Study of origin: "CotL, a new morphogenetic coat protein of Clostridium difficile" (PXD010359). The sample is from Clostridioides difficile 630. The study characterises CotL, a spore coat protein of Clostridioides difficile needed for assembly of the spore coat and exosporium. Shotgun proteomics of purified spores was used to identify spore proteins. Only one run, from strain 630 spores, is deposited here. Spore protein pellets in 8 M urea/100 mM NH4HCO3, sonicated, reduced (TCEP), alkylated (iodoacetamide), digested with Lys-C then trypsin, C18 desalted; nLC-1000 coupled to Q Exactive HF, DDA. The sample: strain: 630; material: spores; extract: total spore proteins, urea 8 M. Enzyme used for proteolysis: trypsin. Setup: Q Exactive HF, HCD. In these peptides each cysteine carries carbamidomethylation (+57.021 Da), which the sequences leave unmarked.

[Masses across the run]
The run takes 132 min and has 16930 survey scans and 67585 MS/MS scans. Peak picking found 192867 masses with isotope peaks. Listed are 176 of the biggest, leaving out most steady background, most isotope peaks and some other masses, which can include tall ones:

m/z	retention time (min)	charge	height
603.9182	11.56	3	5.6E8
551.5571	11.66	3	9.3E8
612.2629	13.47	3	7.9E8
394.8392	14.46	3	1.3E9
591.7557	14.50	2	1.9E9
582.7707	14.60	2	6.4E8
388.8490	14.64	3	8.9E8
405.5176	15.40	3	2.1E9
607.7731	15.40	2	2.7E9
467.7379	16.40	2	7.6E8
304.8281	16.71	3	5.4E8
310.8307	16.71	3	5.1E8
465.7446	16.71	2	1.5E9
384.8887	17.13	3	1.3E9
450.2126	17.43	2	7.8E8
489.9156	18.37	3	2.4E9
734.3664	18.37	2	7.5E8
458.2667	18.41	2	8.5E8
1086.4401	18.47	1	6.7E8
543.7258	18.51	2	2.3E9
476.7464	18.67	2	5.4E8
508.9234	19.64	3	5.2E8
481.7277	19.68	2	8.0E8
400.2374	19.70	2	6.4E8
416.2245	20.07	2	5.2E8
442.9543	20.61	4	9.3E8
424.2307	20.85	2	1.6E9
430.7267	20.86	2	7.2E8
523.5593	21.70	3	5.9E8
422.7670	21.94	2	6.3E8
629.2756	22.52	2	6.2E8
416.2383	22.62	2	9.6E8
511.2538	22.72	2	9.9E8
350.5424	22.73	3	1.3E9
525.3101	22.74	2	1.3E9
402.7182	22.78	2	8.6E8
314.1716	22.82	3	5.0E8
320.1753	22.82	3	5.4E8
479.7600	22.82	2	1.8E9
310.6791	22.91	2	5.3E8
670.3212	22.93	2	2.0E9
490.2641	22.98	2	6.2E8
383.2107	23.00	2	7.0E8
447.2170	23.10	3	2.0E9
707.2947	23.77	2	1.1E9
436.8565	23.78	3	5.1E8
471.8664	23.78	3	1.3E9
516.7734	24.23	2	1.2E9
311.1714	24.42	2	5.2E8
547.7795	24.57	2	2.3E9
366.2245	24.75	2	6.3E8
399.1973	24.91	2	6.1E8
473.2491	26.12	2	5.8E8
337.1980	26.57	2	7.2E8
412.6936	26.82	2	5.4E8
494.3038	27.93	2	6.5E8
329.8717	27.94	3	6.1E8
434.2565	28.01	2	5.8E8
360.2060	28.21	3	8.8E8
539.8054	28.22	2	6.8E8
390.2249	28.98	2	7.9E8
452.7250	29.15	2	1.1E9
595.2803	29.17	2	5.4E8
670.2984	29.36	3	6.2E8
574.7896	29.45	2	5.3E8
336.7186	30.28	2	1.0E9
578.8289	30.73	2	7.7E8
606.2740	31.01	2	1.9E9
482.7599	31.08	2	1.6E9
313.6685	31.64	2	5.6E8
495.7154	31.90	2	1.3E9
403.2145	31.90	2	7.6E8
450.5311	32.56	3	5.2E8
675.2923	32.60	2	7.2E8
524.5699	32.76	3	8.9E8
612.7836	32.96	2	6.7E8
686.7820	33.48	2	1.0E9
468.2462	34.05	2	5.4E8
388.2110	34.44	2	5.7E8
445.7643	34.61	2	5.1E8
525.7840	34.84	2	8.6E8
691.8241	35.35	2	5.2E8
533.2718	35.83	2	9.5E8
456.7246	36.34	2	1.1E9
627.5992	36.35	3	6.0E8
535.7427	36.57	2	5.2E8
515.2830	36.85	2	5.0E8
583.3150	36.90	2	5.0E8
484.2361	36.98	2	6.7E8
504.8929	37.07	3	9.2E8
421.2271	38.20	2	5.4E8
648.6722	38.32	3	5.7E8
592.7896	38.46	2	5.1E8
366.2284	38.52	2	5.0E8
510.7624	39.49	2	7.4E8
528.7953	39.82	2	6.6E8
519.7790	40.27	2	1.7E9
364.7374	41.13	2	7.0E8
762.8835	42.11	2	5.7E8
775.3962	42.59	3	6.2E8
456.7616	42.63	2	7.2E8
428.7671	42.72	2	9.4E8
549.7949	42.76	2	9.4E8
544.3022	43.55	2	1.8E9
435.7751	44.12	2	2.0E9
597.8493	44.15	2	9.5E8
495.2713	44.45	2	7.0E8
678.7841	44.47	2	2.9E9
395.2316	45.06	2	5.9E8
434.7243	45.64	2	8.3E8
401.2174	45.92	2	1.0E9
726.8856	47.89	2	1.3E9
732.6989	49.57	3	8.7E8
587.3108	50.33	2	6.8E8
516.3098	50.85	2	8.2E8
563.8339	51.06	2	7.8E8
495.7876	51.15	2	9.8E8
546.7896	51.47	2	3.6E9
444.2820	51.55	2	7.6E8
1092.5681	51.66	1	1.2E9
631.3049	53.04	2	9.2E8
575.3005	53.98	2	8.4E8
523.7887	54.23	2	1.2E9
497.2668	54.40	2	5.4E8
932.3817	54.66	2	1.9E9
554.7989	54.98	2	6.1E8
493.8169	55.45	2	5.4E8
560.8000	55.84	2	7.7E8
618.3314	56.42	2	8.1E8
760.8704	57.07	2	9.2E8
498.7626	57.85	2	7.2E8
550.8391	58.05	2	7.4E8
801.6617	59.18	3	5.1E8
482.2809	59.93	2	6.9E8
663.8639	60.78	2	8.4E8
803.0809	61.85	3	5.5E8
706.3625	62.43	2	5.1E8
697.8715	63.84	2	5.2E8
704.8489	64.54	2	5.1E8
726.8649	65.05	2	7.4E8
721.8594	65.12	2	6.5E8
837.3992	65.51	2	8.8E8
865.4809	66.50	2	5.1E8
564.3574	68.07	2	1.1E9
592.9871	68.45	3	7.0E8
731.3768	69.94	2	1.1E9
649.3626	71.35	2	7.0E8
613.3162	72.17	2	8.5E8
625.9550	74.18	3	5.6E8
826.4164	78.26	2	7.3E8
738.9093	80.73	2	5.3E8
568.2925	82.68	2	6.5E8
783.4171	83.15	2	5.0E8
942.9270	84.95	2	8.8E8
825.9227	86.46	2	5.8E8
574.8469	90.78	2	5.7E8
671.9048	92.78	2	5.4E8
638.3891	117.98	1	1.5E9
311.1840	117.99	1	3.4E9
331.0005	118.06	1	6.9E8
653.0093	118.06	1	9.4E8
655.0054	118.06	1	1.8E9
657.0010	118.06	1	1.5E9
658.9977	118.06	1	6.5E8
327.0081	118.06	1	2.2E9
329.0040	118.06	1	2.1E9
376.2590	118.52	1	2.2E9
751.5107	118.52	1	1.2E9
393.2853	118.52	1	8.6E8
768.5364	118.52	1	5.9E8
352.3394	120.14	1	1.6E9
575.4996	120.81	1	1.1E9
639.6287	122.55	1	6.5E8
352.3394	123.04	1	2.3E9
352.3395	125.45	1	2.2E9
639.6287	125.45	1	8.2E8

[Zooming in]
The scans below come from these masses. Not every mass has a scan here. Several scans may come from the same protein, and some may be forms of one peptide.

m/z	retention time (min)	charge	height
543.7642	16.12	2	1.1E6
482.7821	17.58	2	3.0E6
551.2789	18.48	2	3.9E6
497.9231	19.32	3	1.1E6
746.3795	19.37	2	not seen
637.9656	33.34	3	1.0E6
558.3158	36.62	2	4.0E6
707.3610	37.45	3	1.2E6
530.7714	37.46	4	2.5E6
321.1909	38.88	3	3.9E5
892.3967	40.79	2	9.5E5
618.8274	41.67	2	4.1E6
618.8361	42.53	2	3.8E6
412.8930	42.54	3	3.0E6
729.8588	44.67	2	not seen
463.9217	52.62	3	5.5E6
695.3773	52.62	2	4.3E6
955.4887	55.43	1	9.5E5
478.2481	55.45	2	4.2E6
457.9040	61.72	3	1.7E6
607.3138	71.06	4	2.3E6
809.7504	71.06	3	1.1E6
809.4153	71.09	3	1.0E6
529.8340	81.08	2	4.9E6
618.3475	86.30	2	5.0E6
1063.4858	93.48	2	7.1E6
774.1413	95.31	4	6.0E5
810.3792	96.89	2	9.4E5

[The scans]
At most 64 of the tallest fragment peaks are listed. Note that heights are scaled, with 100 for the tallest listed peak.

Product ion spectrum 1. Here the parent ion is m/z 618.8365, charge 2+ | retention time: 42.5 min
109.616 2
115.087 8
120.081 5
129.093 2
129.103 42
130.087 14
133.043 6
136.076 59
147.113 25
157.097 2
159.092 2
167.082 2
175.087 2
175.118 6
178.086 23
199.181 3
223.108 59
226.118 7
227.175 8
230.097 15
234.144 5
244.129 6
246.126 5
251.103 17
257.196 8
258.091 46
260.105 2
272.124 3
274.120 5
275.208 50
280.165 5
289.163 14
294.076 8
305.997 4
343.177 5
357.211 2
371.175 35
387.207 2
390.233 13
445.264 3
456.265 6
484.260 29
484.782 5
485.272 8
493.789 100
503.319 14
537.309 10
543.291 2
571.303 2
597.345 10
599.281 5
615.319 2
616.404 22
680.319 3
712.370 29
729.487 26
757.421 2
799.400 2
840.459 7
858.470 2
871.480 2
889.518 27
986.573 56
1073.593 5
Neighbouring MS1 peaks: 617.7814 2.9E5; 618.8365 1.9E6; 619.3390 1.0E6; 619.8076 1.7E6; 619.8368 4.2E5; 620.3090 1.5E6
Best candidate: YSPCIIIDKK 99%
From: Rqc2 homolog RqcH (fbpA, Q182T2)
Marked peaks:
147.113	y1
275.208	y2
390.233	y3
503.319	y4
616.404	y5
729.487	y6
889.518	y7
445.264	y7 2+
986.573	y8
493.789	y8 2+
1073.593	y9
537.309	y9 2+
251.103	b2
129.103	y1-H2O
130.087	y1-NH3
257.196	y2-H2O
484.782	y8-H2O 2+
485.272	y8-NH3 2+
223.108	a2
199.181	internal II-CO
227.175	internal II
230.097	internal PC-CO
244.129	internal DK
246.126	internal CI-CO
258.091	internal PC
274.120	internal CI
357.211	internal IDK
371.175	internal PCI
387.207	internal CII
484.260	internal PCII
597.345	internal PCIII
712.370	internal PCIIID
133.043	imm C(cam)
136.076	imm Y

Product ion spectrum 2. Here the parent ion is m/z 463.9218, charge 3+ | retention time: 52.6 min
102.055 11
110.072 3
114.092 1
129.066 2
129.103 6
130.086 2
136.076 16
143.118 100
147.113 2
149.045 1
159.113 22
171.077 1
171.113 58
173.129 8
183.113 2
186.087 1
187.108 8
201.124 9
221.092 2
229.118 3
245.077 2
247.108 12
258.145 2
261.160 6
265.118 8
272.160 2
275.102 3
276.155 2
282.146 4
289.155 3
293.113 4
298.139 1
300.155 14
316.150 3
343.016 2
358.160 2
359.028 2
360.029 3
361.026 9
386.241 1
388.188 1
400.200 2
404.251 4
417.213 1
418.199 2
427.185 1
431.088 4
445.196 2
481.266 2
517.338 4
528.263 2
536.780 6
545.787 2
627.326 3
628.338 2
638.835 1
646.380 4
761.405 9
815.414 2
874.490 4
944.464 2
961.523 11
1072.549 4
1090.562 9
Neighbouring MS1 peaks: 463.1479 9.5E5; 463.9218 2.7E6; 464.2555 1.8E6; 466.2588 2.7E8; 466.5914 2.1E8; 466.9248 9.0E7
Best candidate: ISVESLDELKEK 99%
From: Rqc2 homolog RqcH (fbpA, Q182T2)
Marked peaks:
147.113	y1
276.155	y2
404.251	y3
517.338	y4
646.380	y5
761.405	y6
874.490	y7
961.523	y8
481.266	y8 2+
1090.562	y9
545.787	y9 2+
638.835	y11 2+
201.124	b2
129.103	y1-H2O
130.086	y1-NH3
258.145	y2-H2O
386.241	y3-H2O
1072.549	y9-H2O
536.780	y9-H2O 2+
183.113	b2-H2O
173.129	a2
298.139	internal SVE-H2O
316.150	internal SVE
358.160	internal LDE
445.196	internal ESLD
102.055	imm E

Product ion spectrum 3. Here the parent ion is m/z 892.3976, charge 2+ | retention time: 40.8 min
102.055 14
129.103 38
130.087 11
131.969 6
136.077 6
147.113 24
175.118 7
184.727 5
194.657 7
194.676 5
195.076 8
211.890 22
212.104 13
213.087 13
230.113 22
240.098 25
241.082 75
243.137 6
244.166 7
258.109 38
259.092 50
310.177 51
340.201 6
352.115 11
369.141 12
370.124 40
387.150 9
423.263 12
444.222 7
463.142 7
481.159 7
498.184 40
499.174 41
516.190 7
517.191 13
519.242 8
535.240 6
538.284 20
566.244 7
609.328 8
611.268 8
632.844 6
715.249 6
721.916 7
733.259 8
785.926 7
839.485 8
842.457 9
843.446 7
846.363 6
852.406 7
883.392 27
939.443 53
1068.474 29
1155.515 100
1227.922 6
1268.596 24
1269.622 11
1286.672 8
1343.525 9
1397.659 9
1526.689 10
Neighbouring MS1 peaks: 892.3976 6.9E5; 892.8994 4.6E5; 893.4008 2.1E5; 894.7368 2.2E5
Best candidate: QEEELSESENADIYK 99%
From: Rqc2 homolog RqcH (fbpA, Q182T2)
Marked peaks:
147.113	y1
310.177	y2
423.263	y3
538.284	y4
609.328	y5
852.406	y7
939.443	y8
1068.474	y9
1155.515	y10
1268.596	y11
1397.659	y12
1526.689	y13
258.109	b2
387.150	b3
516.190	b4
129.103	y1-H2O
130.087	y1-NH3
240.098	b2-H2O
241.082	b2-NH3
369.141	b3-H2O
370.124	b3-NH3
498.184	b4-H2O
499.174	b4-NH3
611.268	b5-H2O
1343.525	b12-H2O
230.113	a2
883.392	prec-H2O 2+
259.092	internal EE
102.055	imm E
136.077	imm Y

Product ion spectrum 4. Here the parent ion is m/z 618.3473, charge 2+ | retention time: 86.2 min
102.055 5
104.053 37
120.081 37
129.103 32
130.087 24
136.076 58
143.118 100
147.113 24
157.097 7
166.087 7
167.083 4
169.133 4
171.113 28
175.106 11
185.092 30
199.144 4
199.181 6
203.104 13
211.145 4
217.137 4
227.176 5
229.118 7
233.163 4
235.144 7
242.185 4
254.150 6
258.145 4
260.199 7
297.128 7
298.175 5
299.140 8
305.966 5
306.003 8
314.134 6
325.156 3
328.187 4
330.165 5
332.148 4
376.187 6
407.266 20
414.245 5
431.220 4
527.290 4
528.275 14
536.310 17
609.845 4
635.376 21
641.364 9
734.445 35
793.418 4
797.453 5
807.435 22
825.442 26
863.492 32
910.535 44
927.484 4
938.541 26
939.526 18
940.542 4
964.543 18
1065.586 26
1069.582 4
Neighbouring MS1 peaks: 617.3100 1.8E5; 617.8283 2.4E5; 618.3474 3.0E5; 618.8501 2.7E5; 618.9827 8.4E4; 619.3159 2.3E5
Best candidate: GITTEVVEFLK 99%
From: Phosphatidylglycerol lysyltransferase C-terminal domain-containing protein (CD630_24770, Q182G5)
Marked peaks:
147.113	y1
260.199	y2
407.266	y3
536.310	y4
635.376	y5
734.445	y6
863.492	y7
964.543	y8
1065.586	y9
171.113	b2
129.103	y1-H2O
130.087	y1-NH3
242.185	y2-H2O
254.150	b3-H2O
143.118	a2
609.845	prec-NH3 2+
175.106	internal TT-CO
185.092	internal TT-H2O
199.144	internal VV
203.104	internal TT
229.118	internal EV
314.134	internal TTE-H2O
328.187	internal EVV
330.165	internal TEV
332.148	internal TTE
376.187	internal VEF
102.055	imm E
120.081	imm F

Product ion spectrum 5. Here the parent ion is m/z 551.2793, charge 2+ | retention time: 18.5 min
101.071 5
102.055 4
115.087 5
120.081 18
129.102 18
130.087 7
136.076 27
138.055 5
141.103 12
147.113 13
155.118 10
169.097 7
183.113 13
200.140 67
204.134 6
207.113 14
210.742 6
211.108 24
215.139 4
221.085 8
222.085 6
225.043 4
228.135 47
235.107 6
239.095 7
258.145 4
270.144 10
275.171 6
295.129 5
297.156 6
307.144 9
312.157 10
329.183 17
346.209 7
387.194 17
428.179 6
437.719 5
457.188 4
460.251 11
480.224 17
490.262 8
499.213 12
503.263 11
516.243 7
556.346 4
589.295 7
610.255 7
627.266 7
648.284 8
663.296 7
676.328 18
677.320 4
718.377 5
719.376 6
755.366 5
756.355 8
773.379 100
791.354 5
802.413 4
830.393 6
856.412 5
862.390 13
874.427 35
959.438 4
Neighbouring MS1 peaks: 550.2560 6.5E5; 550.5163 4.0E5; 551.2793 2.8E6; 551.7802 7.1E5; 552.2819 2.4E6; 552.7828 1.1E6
Best candidate: NLTPSENAQK 99%
From: Rqc2 homolog RqcH (fbpA, Q182T2)
Marked peaks:
147.113	y1
275.171	y2
346.209	y3
460.251	y4
589.295	y5
676.328	y6
773.379	y7
387.194	y7 2+
874.427	y8
437.719	y8 2+
228.135	b2
329.183	b3
756.355	b7
129.102	y1-H2O
130.087	y1-NH3
258.145	y2-NH3
755.366	y7-H2O
856.412	y8-H2O
211.108	b2-NH3
312.157	b3-NH3
200.140	a2
215.139	internal LT
428.179	internal PSEN
499.213	internal PSENA
101.071	imm Q
102.055	imm E

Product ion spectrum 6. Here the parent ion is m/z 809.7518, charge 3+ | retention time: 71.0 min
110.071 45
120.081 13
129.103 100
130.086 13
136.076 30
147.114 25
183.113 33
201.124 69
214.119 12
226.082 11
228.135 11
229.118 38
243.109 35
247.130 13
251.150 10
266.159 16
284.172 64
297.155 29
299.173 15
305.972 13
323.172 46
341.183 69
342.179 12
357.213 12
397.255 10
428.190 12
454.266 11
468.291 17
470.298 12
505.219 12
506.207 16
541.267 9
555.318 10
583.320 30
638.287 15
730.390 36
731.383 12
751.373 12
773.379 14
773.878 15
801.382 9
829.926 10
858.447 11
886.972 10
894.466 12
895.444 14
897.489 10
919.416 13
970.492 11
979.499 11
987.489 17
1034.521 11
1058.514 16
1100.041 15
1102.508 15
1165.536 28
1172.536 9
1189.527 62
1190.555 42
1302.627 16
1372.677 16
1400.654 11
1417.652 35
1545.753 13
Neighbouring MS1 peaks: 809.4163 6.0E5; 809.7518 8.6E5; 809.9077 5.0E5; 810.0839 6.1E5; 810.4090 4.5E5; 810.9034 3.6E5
Best candidate: AGVNQNAIIKDISDEQFDALHK as its M+1 isotope 95%
From: Rqc2 homolog RqcH (fbpA, Q182T2)
Marked peaks:
147.114	y1
284.172	y2
397.255	y3
468.291	y4
583.320	y5
730.390	y6
858.447	y7
987.489	y8
1102.508	y9
1189.527	y10
1302.627	y11
1417.652	y12
1545.753	y13
773.379	y13 2+
829.926	y14 2+
1100.041	y19 2+
228.135	b3
342.179	b4
129.103	y1-H2O
130.086	y1-NH3
266.159	y2-H2O
1172.536	y10-NH3
1400.654	y12-NH3
970.492	y17-NH3 2+
1034.521	y18-NH3 2+
638.287	b7-NH3
751.373	b8-NH3
299.173	internal NAI
357.213	internal IKD
428.190	internal NQNA
470.298	internal IIKD
110.071	imm H
120.081	imm F
773.878	y13 2+ iso1

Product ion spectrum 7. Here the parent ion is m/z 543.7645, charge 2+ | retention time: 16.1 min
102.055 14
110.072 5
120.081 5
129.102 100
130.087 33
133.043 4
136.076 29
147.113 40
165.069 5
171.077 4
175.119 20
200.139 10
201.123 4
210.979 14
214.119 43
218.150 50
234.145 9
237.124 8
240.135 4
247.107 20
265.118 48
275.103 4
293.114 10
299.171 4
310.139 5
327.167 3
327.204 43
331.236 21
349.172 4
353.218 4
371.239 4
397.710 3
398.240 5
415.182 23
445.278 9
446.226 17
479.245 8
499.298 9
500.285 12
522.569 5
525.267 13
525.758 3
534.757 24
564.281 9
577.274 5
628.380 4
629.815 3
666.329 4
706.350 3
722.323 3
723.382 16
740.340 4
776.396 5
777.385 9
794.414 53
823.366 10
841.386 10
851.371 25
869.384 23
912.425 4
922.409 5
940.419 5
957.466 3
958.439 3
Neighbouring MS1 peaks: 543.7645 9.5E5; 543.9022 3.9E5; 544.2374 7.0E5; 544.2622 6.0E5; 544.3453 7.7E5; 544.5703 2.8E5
Best candidate: EYAGRYEAK 99%
From: Phosphatidylglycerol lysyltransferase C-terminal domain-containing protein (CD630_24770, Q182G5)
Marked peaks:
147.113	y1
218.150	y2
723.382	y6
794.414	y7
397.710	y7 2+
479.245	y8 2+
293.114	b2
577.274	b5
740.340	b6
869.384	b7
940.419	b8
129.102	y1-H2O
130.087	y1-NH3
200.139	y2-H2O
201.123	y2-NH3
706.350	y6-NH3
777.385	y7-NH3
275.103	b2-H2O
722.323	b6-H2O
851.371	b7-H2O
922.409	b8-H2O
102.055	a1
265.118	a2
841.386	a7
912.425	a8
534.757	prec-H2O 2+
136.076	imm Y

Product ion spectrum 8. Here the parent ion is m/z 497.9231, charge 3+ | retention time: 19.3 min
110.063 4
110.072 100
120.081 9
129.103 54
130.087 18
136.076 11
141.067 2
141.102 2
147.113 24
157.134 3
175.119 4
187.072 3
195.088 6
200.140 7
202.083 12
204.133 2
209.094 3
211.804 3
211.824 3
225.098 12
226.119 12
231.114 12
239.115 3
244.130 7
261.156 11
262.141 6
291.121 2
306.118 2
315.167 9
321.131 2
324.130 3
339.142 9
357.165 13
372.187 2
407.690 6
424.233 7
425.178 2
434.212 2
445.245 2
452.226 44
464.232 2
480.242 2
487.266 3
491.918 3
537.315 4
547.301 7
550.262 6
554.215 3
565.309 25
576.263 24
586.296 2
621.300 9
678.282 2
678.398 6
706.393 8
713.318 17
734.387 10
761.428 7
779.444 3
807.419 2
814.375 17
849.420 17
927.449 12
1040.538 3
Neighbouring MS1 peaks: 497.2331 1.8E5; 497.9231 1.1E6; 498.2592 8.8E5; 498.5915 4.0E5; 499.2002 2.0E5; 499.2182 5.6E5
Best candidate: HSNIIITHGEENK 99%
From: Rqc2 homolog RqcH (fbpA, Q182T2)
Marked peaks:
147.113	y1
261.156	y2
576.263	y5
713.318	y6
357.165	y6 2+
814.375	y7
407.690	y7 2+
927.449	y8
464.232	y8 2+
1040.538	y9
225.098	b2
339.142	b3
452.226	b4
565.309	b5
678.398	b6
779.444	b7
487.266	b9 2+
129.103	y1-H2O
130.087	y1-NH3
244.130	y2-NH3
372.187	y3-H2O
321.131	b3-H2O
434.212	b4-H2O
547.301	b5-H2O
761.428	b7-H2O
424.233	a4
537.315	a5
491.918	prec-H2O 3+
187.072	internal GE
195.088	internal HG
202.083	internal SN
239.115	internal TH
306.118	internal HGE-H2O
315.167	internal SNI
324.130	internal HGE
425.178	internal THGE
110.072	imm H

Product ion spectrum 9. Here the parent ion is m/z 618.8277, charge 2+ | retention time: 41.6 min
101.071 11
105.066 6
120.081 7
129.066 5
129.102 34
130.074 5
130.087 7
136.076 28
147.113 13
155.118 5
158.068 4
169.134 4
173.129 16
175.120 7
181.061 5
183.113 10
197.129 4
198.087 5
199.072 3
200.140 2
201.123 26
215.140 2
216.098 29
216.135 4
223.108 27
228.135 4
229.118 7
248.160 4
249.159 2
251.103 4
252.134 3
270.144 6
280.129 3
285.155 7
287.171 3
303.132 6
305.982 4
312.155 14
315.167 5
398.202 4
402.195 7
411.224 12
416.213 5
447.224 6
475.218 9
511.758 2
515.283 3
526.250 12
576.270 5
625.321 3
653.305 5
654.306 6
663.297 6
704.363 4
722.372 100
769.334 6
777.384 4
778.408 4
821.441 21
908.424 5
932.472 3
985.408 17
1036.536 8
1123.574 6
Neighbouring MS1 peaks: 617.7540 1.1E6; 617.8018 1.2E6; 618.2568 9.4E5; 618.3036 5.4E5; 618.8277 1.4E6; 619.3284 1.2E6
Best candidate: LSSQVPVDYTK 99%
From: Rqc2 homolog RqcH (fbpA, Q182T2)
Marked peaks:
147.113	y1
248.160	y2
411.224	y3
526.250	y4
625.321	y5
722.372	y6
821.441	y7
1036.536	y9
1123.574	y10
201.123	b2
416.213	b4
515.283	b5
129.102	y1-H2O
130.087	y1-NH3
704.363	y6-H2O
932.472	y8-NH3
183.113	b2-H2O
270.144	b3-H2O
398.202	b4-H2O
173.129	a2
169.134	internal VP-CO
197.129	internal VP
198.087	internal SQ-H2O
200.140	internal QV-CO
216.098	internal SQ
228.135	internal QV
303.132	internal SSQ
312.155	internal PVD
315.167	internal SQV
475.218	internal PVDY
576.270	internal PVDYT
101.071	imm Q
136.076	imm Y

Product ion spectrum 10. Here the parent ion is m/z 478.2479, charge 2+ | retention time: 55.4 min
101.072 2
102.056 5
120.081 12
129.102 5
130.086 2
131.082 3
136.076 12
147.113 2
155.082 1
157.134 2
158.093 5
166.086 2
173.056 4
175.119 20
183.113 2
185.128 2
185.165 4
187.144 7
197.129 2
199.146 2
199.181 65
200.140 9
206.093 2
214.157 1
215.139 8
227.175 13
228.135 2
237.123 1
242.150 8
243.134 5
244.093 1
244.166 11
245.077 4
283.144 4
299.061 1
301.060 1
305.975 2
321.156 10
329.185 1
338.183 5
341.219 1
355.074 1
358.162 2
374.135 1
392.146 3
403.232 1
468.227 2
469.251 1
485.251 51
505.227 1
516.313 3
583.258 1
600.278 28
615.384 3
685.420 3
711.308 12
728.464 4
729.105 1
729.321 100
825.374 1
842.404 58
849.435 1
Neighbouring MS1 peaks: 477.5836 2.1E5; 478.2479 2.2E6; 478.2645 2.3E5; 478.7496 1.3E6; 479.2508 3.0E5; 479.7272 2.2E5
Best candidate: ILEDFYR 99%
From: Rqc2 homolog RqcH (fbpA, Q182T2)
Marked peaks:
175.119	y1
338.183	y2
485.251	y3
600.278	y4
729.321	y5
842.404	y6
227.175	b2
158.093	y1-NH3
321.156	y2-NH3
468.227	y3-NH3
711.308	y5-H2O
825.374	y6-NH3
199.181	a2
215.139	internal LE-CO
243.134	internal LE
245.077	internal ED
358.162	internal LED
374.135	internal EDF-H2O
392.146	internal EDF
505.227	internal LEDF
102.056	imm E
120.081	imm F
136.076	imm Y

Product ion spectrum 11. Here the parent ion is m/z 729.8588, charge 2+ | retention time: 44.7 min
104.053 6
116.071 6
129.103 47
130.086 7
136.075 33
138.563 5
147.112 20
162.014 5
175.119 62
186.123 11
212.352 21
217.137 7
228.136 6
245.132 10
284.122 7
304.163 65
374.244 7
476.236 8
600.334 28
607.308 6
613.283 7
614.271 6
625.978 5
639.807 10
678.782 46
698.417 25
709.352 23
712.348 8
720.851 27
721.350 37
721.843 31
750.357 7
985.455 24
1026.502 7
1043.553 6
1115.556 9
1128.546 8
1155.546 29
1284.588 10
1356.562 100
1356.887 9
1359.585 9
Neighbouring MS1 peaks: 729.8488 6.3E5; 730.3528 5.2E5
Best candidate: YPGRFEYIEER 50% or something unlisted 50%
From: Phosphatidylglycerol lysyltransferase C-terminal domain-containing protein (CD630_24770, Q182G5), if the peptide is right
Marked peaks:
175.119	y1
304.163	y2
709.352	y5
985.455	y7
750.357	b6
1026.502	b8
1155.546	b9
1284.588	b10
639.807	y10-NH3 2+
720.851	prec-H2O 2+
136.075	imm Y
721.350	prec-H2O 2+ iso1

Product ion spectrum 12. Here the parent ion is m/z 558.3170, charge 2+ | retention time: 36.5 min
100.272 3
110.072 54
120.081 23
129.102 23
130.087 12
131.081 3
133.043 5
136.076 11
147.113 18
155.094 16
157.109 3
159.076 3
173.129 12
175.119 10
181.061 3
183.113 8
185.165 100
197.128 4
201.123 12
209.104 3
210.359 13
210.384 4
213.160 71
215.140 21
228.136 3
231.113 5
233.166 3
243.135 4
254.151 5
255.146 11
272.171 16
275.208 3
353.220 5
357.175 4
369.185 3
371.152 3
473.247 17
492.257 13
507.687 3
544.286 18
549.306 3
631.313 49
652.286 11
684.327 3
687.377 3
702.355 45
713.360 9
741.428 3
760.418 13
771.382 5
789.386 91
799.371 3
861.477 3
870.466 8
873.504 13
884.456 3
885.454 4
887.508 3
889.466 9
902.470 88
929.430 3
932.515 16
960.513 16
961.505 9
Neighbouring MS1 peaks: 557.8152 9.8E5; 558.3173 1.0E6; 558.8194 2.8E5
Best candidate: LVLSASASNPR as its M+1 isotope 99%
From: Rqc2 homolog RqcH (fbpA, Q182T2)
Marked peaks:
175.119	y1
272.171	y2
473.247	y4
544.286	y5
631.313	y6
702.355	y7
789.386	y8
902.470	y9
213.160	b2
157.109	y1-H2O
255.146	y2-NH3
369.185	y3-NH3
771.382	y8-H2O
884.456	y9-H2O
185.165	a2
549.306	prec-NH3 2+
131.081	internal SA-CO
159.076	internal SA
173.129	internal LS-CO
183.113	internal LS-H2O
201.123	internal LS
885.454	y9-H2O iso1

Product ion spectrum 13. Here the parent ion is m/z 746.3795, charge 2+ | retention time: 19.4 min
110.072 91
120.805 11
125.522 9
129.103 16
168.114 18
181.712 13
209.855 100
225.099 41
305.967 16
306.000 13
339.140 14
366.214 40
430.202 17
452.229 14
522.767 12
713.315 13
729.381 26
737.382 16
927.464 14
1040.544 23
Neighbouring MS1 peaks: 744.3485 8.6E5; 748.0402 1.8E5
Same neutral mass as scan 8, in a different charge state and at about the same time. The peaks in common include that scan's b2, b3, b4, y6, y8 and y9.
Best candidate: HSNIIITHGEENK 90%
From: Rqc2 homolog RqcH (fbpA, Q182T2)
Marked peaks:
713.315	y6
927.464	y8
1040.544	y9
225.099	b2
339.140	b3
452.229	b4
129.103	y1-H2O
737.382	prec-H2O 2+
110.072	imm H

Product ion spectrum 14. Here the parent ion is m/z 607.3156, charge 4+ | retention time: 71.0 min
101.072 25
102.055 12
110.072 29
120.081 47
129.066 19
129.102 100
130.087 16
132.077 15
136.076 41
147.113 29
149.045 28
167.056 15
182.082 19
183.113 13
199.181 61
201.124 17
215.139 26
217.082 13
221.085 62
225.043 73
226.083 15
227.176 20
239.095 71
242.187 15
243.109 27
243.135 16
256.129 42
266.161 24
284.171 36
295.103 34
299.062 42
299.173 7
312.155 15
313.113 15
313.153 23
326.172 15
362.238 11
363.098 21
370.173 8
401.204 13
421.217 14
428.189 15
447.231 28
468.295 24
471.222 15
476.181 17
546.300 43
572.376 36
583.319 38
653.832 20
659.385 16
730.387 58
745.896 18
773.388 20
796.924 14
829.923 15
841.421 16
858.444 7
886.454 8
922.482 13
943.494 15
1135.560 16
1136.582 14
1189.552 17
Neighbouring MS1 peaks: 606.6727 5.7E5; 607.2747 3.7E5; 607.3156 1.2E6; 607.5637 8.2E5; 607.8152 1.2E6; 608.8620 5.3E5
Best candidate: AGVNQNAIIKDISDEQFDALHK 98%
From: Rqc2 homolog RqcH (fbpA, Q182T2)
Marked peaks:
147.113	y1
284.171	y2
468.295	y4
583.319	y5
730.387	y6
858.444	y7
1189.552	y10
773.388	y13 2+
829.923	y14 2+
886.454	y15 2+
129.066	b2
129.102	y1-H2O
130.087	y1-NH3
266.161	y2-H2O
841.421	y7-NH3
421.217	y7-NH3 2+
101.072	a2
299.173	internal NAI
428.189	internal NQNA
102.055	imm E
110.072	imm H
120.081	imm F

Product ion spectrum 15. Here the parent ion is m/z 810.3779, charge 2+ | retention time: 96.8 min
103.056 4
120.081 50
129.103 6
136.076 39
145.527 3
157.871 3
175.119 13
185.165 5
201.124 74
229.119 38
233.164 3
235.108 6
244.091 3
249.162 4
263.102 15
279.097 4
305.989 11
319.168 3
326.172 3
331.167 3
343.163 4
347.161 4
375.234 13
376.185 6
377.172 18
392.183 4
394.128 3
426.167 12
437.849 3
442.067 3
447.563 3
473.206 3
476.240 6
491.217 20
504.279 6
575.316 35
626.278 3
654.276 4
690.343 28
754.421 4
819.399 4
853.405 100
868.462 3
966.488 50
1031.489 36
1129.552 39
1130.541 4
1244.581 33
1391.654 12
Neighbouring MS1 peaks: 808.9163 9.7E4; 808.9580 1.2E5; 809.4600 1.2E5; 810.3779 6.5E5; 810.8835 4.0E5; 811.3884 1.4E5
Best candidate: DLFDYIYDAESLR 90%
From: Phosphatidylglycerol lysyltransferase C-terminal domain-containing protein (CD630_24770, Q182G5)
Marked peaks:
175.119	y1
375.234	y3
504.279	y4
575.316	y5
690.343	y6
853.405	y7
966.488	y8
1129.552	y9
1244.581	y10
1391.654	y11
229.119	b2
376.185	b3
491.217	b4
654.276	b5
473.206	b4-H2O
201.124	a2
626.278	a5
235.108	internal FD-CO
263.102	internal FD
279.097	internal DY
392.183	internal DYI
426.167	internal FDY
120.081	imm F
136.076	imm Y

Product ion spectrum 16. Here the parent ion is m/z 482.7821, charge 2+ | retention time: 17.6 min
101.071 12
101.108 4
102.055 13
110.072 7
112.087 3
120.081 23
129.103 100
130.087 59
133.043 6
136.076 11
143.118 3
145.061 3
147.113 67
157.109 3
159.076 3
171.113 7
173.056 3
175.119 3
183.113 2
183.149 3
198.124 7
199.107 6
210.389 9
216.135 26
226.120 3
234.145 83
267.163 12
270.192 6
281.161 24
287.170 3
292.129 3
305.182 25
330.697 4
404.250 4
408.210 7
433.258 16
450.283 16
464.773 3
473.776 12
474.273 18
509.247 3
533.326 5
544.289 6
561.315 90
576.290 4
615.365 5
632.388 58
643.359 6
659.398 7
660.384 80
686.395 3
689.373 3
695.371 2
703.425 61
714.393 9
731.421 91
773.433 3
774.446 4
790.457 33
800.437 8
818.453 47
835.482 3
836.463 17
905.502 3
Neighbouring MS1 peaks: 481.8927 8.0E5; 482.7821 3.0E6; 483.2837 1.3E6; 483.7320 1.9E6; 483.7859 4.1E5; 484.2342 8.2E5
Best candidate: RIYQVASK 99%
From: Small ribosomal subunit protein bS20 (rpsT, Q182G1)
Marked peaks:
147.113	y1
234.145	y2
305.182	y3
404.250	y4
695.371	y6
270.192	b2
433.258	b3
561.315	b4
281.161	b4 2+
660.384	b5
330.697	b5 2+
731.421	b6
818.453	b7
129.103	y1-H2O
130.087	y1-NH3
216.135	y2-H2O
287.170	y3-H2O
544.289	b4-NH3
643.359	b5-NH3
714.393	b6-NH3
800.437	b7-H2O
632.388	a5
703.425	a6
790.457	a7
473.776	prec-H2O 2+
474.273	prec-NH3 2+
143.118	internal VA-CO
159.076	internal AS
171.113	internal VA
292.129	internal YQ
101.071	imm Q
101.108	imm K
112.087	imm R-NH3
136.076	imm Y

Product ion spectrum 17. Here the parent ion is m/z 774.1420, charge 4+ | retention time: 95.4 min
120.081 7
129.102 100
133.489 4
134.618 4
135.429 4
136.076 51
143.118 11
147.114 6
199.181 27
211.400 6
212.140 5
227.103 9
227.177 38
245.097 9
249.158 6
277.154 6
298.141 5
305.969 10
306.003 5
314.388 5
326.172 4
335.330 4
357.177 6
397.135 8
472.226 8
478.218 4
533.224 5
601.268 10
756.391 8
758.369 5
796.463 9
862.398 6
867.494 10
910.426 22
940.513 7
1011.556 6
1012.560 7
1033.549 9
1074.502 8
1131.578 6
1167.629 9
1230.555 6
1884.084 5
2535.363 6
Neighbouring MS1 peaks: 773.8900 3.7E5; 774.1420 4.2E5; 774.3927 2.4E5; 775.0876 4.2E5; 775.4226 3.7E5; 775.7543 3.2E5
Best candidate: unidentified

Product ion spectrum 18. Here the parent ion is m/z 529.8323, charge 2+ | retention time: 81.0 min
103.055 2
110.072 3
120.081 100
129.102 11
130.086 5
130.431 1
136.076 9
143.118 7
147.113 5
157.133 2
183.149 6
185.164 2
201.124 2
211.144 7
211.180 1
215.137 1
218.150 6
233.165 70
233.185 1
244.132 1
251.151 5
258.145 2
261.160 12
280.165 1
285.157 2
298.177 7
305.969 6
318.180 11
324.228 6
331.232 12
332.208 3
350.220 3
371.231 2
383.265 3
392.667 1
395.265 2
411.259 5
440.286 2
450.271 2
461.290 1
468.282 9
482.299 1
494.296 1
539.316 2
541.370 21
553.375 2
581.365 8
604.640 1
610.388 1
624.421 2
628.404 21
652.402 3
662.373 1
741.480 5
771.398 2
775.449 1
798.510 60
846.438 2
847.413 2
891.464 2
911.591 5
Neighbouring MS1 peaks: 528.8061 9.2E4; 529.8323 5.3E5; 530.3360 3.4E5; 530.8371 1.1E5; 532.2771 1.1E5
Best candidate: FLGISPIIAK 99%
From: Rqc2 homolog RqcH (fbpA, Q182T2)
Marked peaks:
147.113	y1
218.150	y2
331.232	y3
541.370	y5
628.404	y6
741.480	y7
798.510	y8
911.591	y9
261.160	b2
318.180	b3
129.102	y1-H2O
130.086	y1-NH3
201.124	y2-NH3
610.388	y6-H2O
233.165	a2
183.149	internal PI-CO
211.144	internal PI
258.145	internal GIS
280.165	internal ISP-H2O
298.177	internal ISP
324.228	internal PII
371.231	internal LGIS
395.265	internal PIIA
411.259	internal ISPI
120.081	imm F

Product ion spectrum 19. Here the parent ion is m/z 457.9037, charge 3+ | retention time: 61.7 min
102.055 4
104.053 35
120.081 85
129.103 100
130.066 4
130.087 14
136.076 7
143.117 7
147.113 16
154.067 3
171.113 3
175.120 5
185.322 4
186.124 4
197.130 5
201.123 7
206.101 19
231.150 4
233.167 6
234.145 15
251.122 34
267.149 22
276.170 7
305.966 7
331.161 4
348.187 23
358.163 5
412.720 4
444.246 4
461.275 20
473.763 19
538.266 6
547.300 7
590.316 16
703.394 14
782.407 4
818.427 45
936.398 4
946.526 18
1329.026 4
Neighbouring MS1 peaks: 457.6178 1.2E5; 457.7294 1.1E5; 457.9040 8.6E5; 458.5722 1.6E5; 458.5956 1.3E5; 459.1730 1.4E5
Best candidate: MFFKDIELNSK 99%
From: Phosphatidylglycerol lysyltransferase C-terminal domain-containing protein (CD630_24770, Q182G5)
Marked peaks:
147.113	y1
234.145	y2
348.187	y3
461.275	y4
590.316	y5
703.394	y6
818.427	y7
946.526	y8
473.763	y8 2+
547.300	y9 2+
129.103	y1-H2O
130.087	y1-NH3
331.161	y3-NH3
444.246	y4-NH3
251.122	a2
276.170	internal FK
358.163	internal DIE
538.266	internal FFKD
102.055	imm E
104.053	imm M
120.081	imm F

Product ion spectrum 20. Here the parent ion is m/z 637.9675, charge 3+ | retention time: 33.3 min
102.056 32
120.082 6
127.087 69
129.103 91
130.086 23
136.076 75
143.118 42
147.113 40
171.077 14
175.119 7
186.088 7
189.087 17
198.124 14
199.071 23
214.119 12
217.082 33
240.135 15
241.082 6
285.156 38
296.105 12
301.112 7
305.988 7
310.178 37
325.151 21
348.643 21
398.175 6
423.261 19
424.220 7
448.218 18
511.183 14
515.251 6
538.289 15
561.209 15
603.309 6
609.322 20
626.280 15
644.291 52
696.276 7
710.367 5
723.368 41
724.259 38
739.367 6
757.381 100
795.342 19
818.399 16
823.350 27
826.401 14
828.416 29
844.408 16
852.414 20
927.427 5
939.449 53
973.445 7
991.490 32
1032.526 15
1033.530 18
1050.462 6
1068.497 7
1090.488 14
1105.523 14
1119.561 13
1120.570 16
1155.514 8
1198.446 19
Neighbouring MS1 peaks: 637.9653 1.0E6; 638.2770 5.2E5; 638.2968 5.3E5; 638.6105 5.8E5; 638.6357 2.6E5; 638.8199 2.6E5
Relative to scan 3, this peptide measures about 128.10 Da heavier. The peaks in common include that scan's y2, y3, y4, y5, y7, y8, y9 and y10. Moved by the same mass: that scan's b3 to 515.251 (b4 here), b4 to 644.291 (b5 here).
Best candidate: KQEEELSESENADIYK 99%
From: Rqc2 homolog RqcH (fbpA, Q182T2)
Marked peaks:
147.113	y1
310.178	y2
423.261	y3
538.289	y4
609.322	y5
723.368	y6
852.414	y7
939.449	y8
1068.497	y9
1155.514	y10
515.251	b4
644.291	b5
757.381	b6
844.408	b7
973.445	b8
129.103	y1-H2O
130.086	y1-NH3
1050.462	y9-H2O
240.135	b2-NH3
626.280	b5-H2O
739.367	b6-H2O
826.401	b7-H2O
186.088	internal NA
189.087	internal SE-CO
199.071	internal SE-H2O
217.082	internal SE
102.056	imm E
136.076	imm Y

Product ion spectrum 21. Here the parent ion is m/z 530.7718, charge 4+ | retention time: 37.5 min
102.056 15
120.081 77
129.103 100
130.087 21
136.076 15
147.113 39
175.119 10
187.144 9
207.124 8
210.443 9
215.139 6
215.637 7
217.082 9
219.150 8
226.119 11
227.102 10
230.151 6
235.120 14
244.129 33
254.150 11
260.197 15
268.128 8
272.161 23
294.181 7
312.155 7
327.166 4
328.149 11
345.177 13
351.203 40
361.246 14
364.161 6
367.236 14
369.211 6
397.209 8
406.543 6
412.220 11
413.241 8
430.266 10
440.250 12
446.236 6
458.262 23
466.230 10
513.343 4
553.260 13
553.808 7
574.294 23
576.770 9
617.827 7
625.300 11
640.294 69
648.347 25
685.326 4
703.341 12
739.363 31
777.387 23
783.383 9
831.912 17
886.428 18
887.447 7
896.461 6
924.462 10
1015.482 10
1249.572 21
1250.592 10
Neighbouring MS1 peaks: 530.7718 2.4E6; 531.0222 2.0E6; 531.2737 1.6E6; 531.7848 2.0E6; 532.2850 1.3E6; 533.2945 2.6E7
Best candidate: KDTIPSTKPHEFVSSDGFK 99%
From: Rqc2 homolog RqcH (fbpA, Q182T2)
Marked peaks:
147.113	y1
294.181	y2
351.203	y3
466.230	y4
553.260	y5
640.294	y6
739.363	y7
886.428	y8
1015.482	y9
576.770	y10 2+
1249.572	y11
625.300	y11 2+
783.383	y14 2+
831.912	y15 2+
244.129	b2
345.177	b3
458.262	b4
617.827	b11 2+
412.220	b11 3+
129.103	y1-H2O
130.087	y1-NH3
268.128	y5-H2O 2+
226.119	b2-H2O
227.102	b2-NH3
327.166	b3-H2O
328.149	b3-NH3
440.250	b4-H2O
430.266	a4
187.144	internal TI-CO
207.124	internal PH-CO
215.139	internal TI
217.082	internal DT
230.151	internal TK
235.120	internal PH
364.161	internal PHE
648.347	internal PSTKPH
102.056	imm E
120.081	imm F

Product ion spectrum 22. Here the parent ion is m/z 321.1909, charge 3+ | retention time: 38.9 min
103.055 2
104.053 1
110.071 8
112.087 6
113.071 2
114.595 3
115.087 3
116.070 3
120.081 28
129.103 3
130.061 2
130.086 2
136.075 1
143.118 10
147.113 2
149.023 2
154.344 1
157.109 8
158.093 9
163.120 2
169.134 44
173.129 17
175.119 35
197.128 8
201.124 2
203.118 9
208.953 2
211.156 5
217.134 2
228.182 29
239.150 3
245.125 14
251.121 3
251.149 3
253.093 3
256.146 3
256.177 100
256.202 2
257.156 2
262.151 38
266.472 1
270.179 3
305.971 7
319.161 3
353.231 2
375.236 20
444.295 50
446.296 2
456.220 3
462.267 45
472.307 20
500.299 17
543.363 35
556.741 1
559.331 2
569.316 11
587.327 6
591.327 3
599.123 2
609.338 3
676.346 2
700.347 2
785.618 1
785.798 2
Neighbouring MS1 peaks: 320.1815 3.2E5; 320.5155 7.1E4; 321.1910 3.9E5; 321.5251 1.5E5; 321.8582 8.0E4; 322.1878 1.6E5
Best candidate: RVPFSISR 99%
From: Rqc2 homolog RqcH (fbpA, Q182T2)
Marked peaks:
175.119	y1
262.151	y2
375.236	y3
462.267	y4
609.338	y5
256.177	b2
353.231	b3
500.299	b4
587.327	b5
157.109	y1-H2O
158.093	y1-NH3
245.125	y2-NH3
591.327	y5-H2O
239.150	b2-NH3
120.081	b2-NH3 2+
569.316	b5-H2O
228.182	a2
472.307	a4
169.134	internal VP-CO
173.129	internal SI-CO
197.128	internal VP
201.124	internal SI
112.087	imm R-NH3

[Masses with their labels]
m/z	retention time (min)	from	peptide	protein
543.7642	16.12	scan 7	EYAGRYEAK	Phosphatidylglycerol lysyltransferase C-terminal domain-containing protein (Q182G5)
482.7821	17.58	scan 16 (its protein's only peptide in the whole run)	RIYQVASK	rpsT (rests on one peptide)
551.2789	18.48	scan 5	NLTPSENAQK	fbpA
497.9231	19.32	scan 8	HSNIIITHGEENK	fbpA
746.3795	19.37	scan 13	HSNIIITHGEENK	fbpA
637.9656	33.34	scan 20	KQEEELSESENADIYK	fbpA
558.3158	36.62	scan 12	LVLSASASNPR as its M+1 isotope	fbpA
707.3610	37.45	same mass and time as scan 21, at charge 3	KDTIPSTKPHEFVSSDGFK	fbpA
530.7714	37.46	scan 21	KDTIPSTKPHEFVSSDGFK	fbpA
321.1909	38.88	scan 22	RVPFSISR	fbpA
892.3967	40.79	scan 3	QEEELSESENADIYK	fbpA
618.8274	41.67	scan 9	LSSQVPVDYTK	fbpA
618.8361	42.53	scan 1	YSPCIIIDKK	fbpA
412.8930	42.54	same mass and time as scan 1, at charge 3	YSPCIIIDKK	fbpA
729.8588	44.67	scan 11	YPGRFEYIEER (only a guess)	Phosphatidylglycerol lysyltransferase C-terminal domain-containing protein (Q182G5), if the peptide is right
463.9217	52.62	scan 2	ISVESLDELKEK	fbpA
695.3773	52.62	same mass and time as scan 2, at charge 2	ISVESLDELKEK	fbpA
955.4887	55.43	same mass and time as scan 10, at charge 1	ILEDFYR	fbpA
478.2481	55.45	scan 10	ILEDFYR	fbpA
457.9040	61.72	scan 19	MFFKDIELNSK	Phosphatidylglycerol lysyltransferase C-terminal domain-containing protein (Q182G5)
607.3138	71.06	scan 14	AGVNQNAIIKDISDEQFDALHK	fbpA
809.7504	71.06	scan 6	AGVNQNAIIKDISDEQFDALHK as its M+1 isotope	fbpA
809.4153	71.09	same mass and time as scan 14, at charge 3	AGVNQNAIIKDISDEQFDALHK	fbpA
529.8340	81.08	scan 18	FLGISPIIAK	fbpA
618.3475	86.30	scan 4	GITTEVVEFLK	Phosphatidylglycerol lysyltransferase C-terminal domain-containing protein (Q182G5)
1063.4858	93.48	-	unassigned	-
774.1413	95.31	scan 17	unassigned	-
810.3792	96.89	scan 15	DLFDYIYDAESLR	Phosphatidylglycerol lysyltransferase C-terminal domain-containing protein (Q182G5)

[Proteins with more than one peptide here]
- Scans 1, 2, 3, 5, 6, 8, 9, 10, 12, 13, 14, 18, 20, 21 and 22: 13 peptides of Rqc2 homolog RqcH (fbpA, Q182T2). These scans cover residues 48-58, 103-114, 127-139, 146-153, 202-211, 217-238, 252-261, 290-296, 328-343, 383-392, 459-477 and 541-551 of its 591 residues.
- Scans 4, 7, 15 and 19: 4 peptides of Phosphatidylglycerol lysyltransferase C-terminal domain-containing protein (CD630_24770, Q182G5). These scans cover residues 1-11, 95-105, 119-131 and 151-159 of its 301 residues. Scan 11 may belong here too.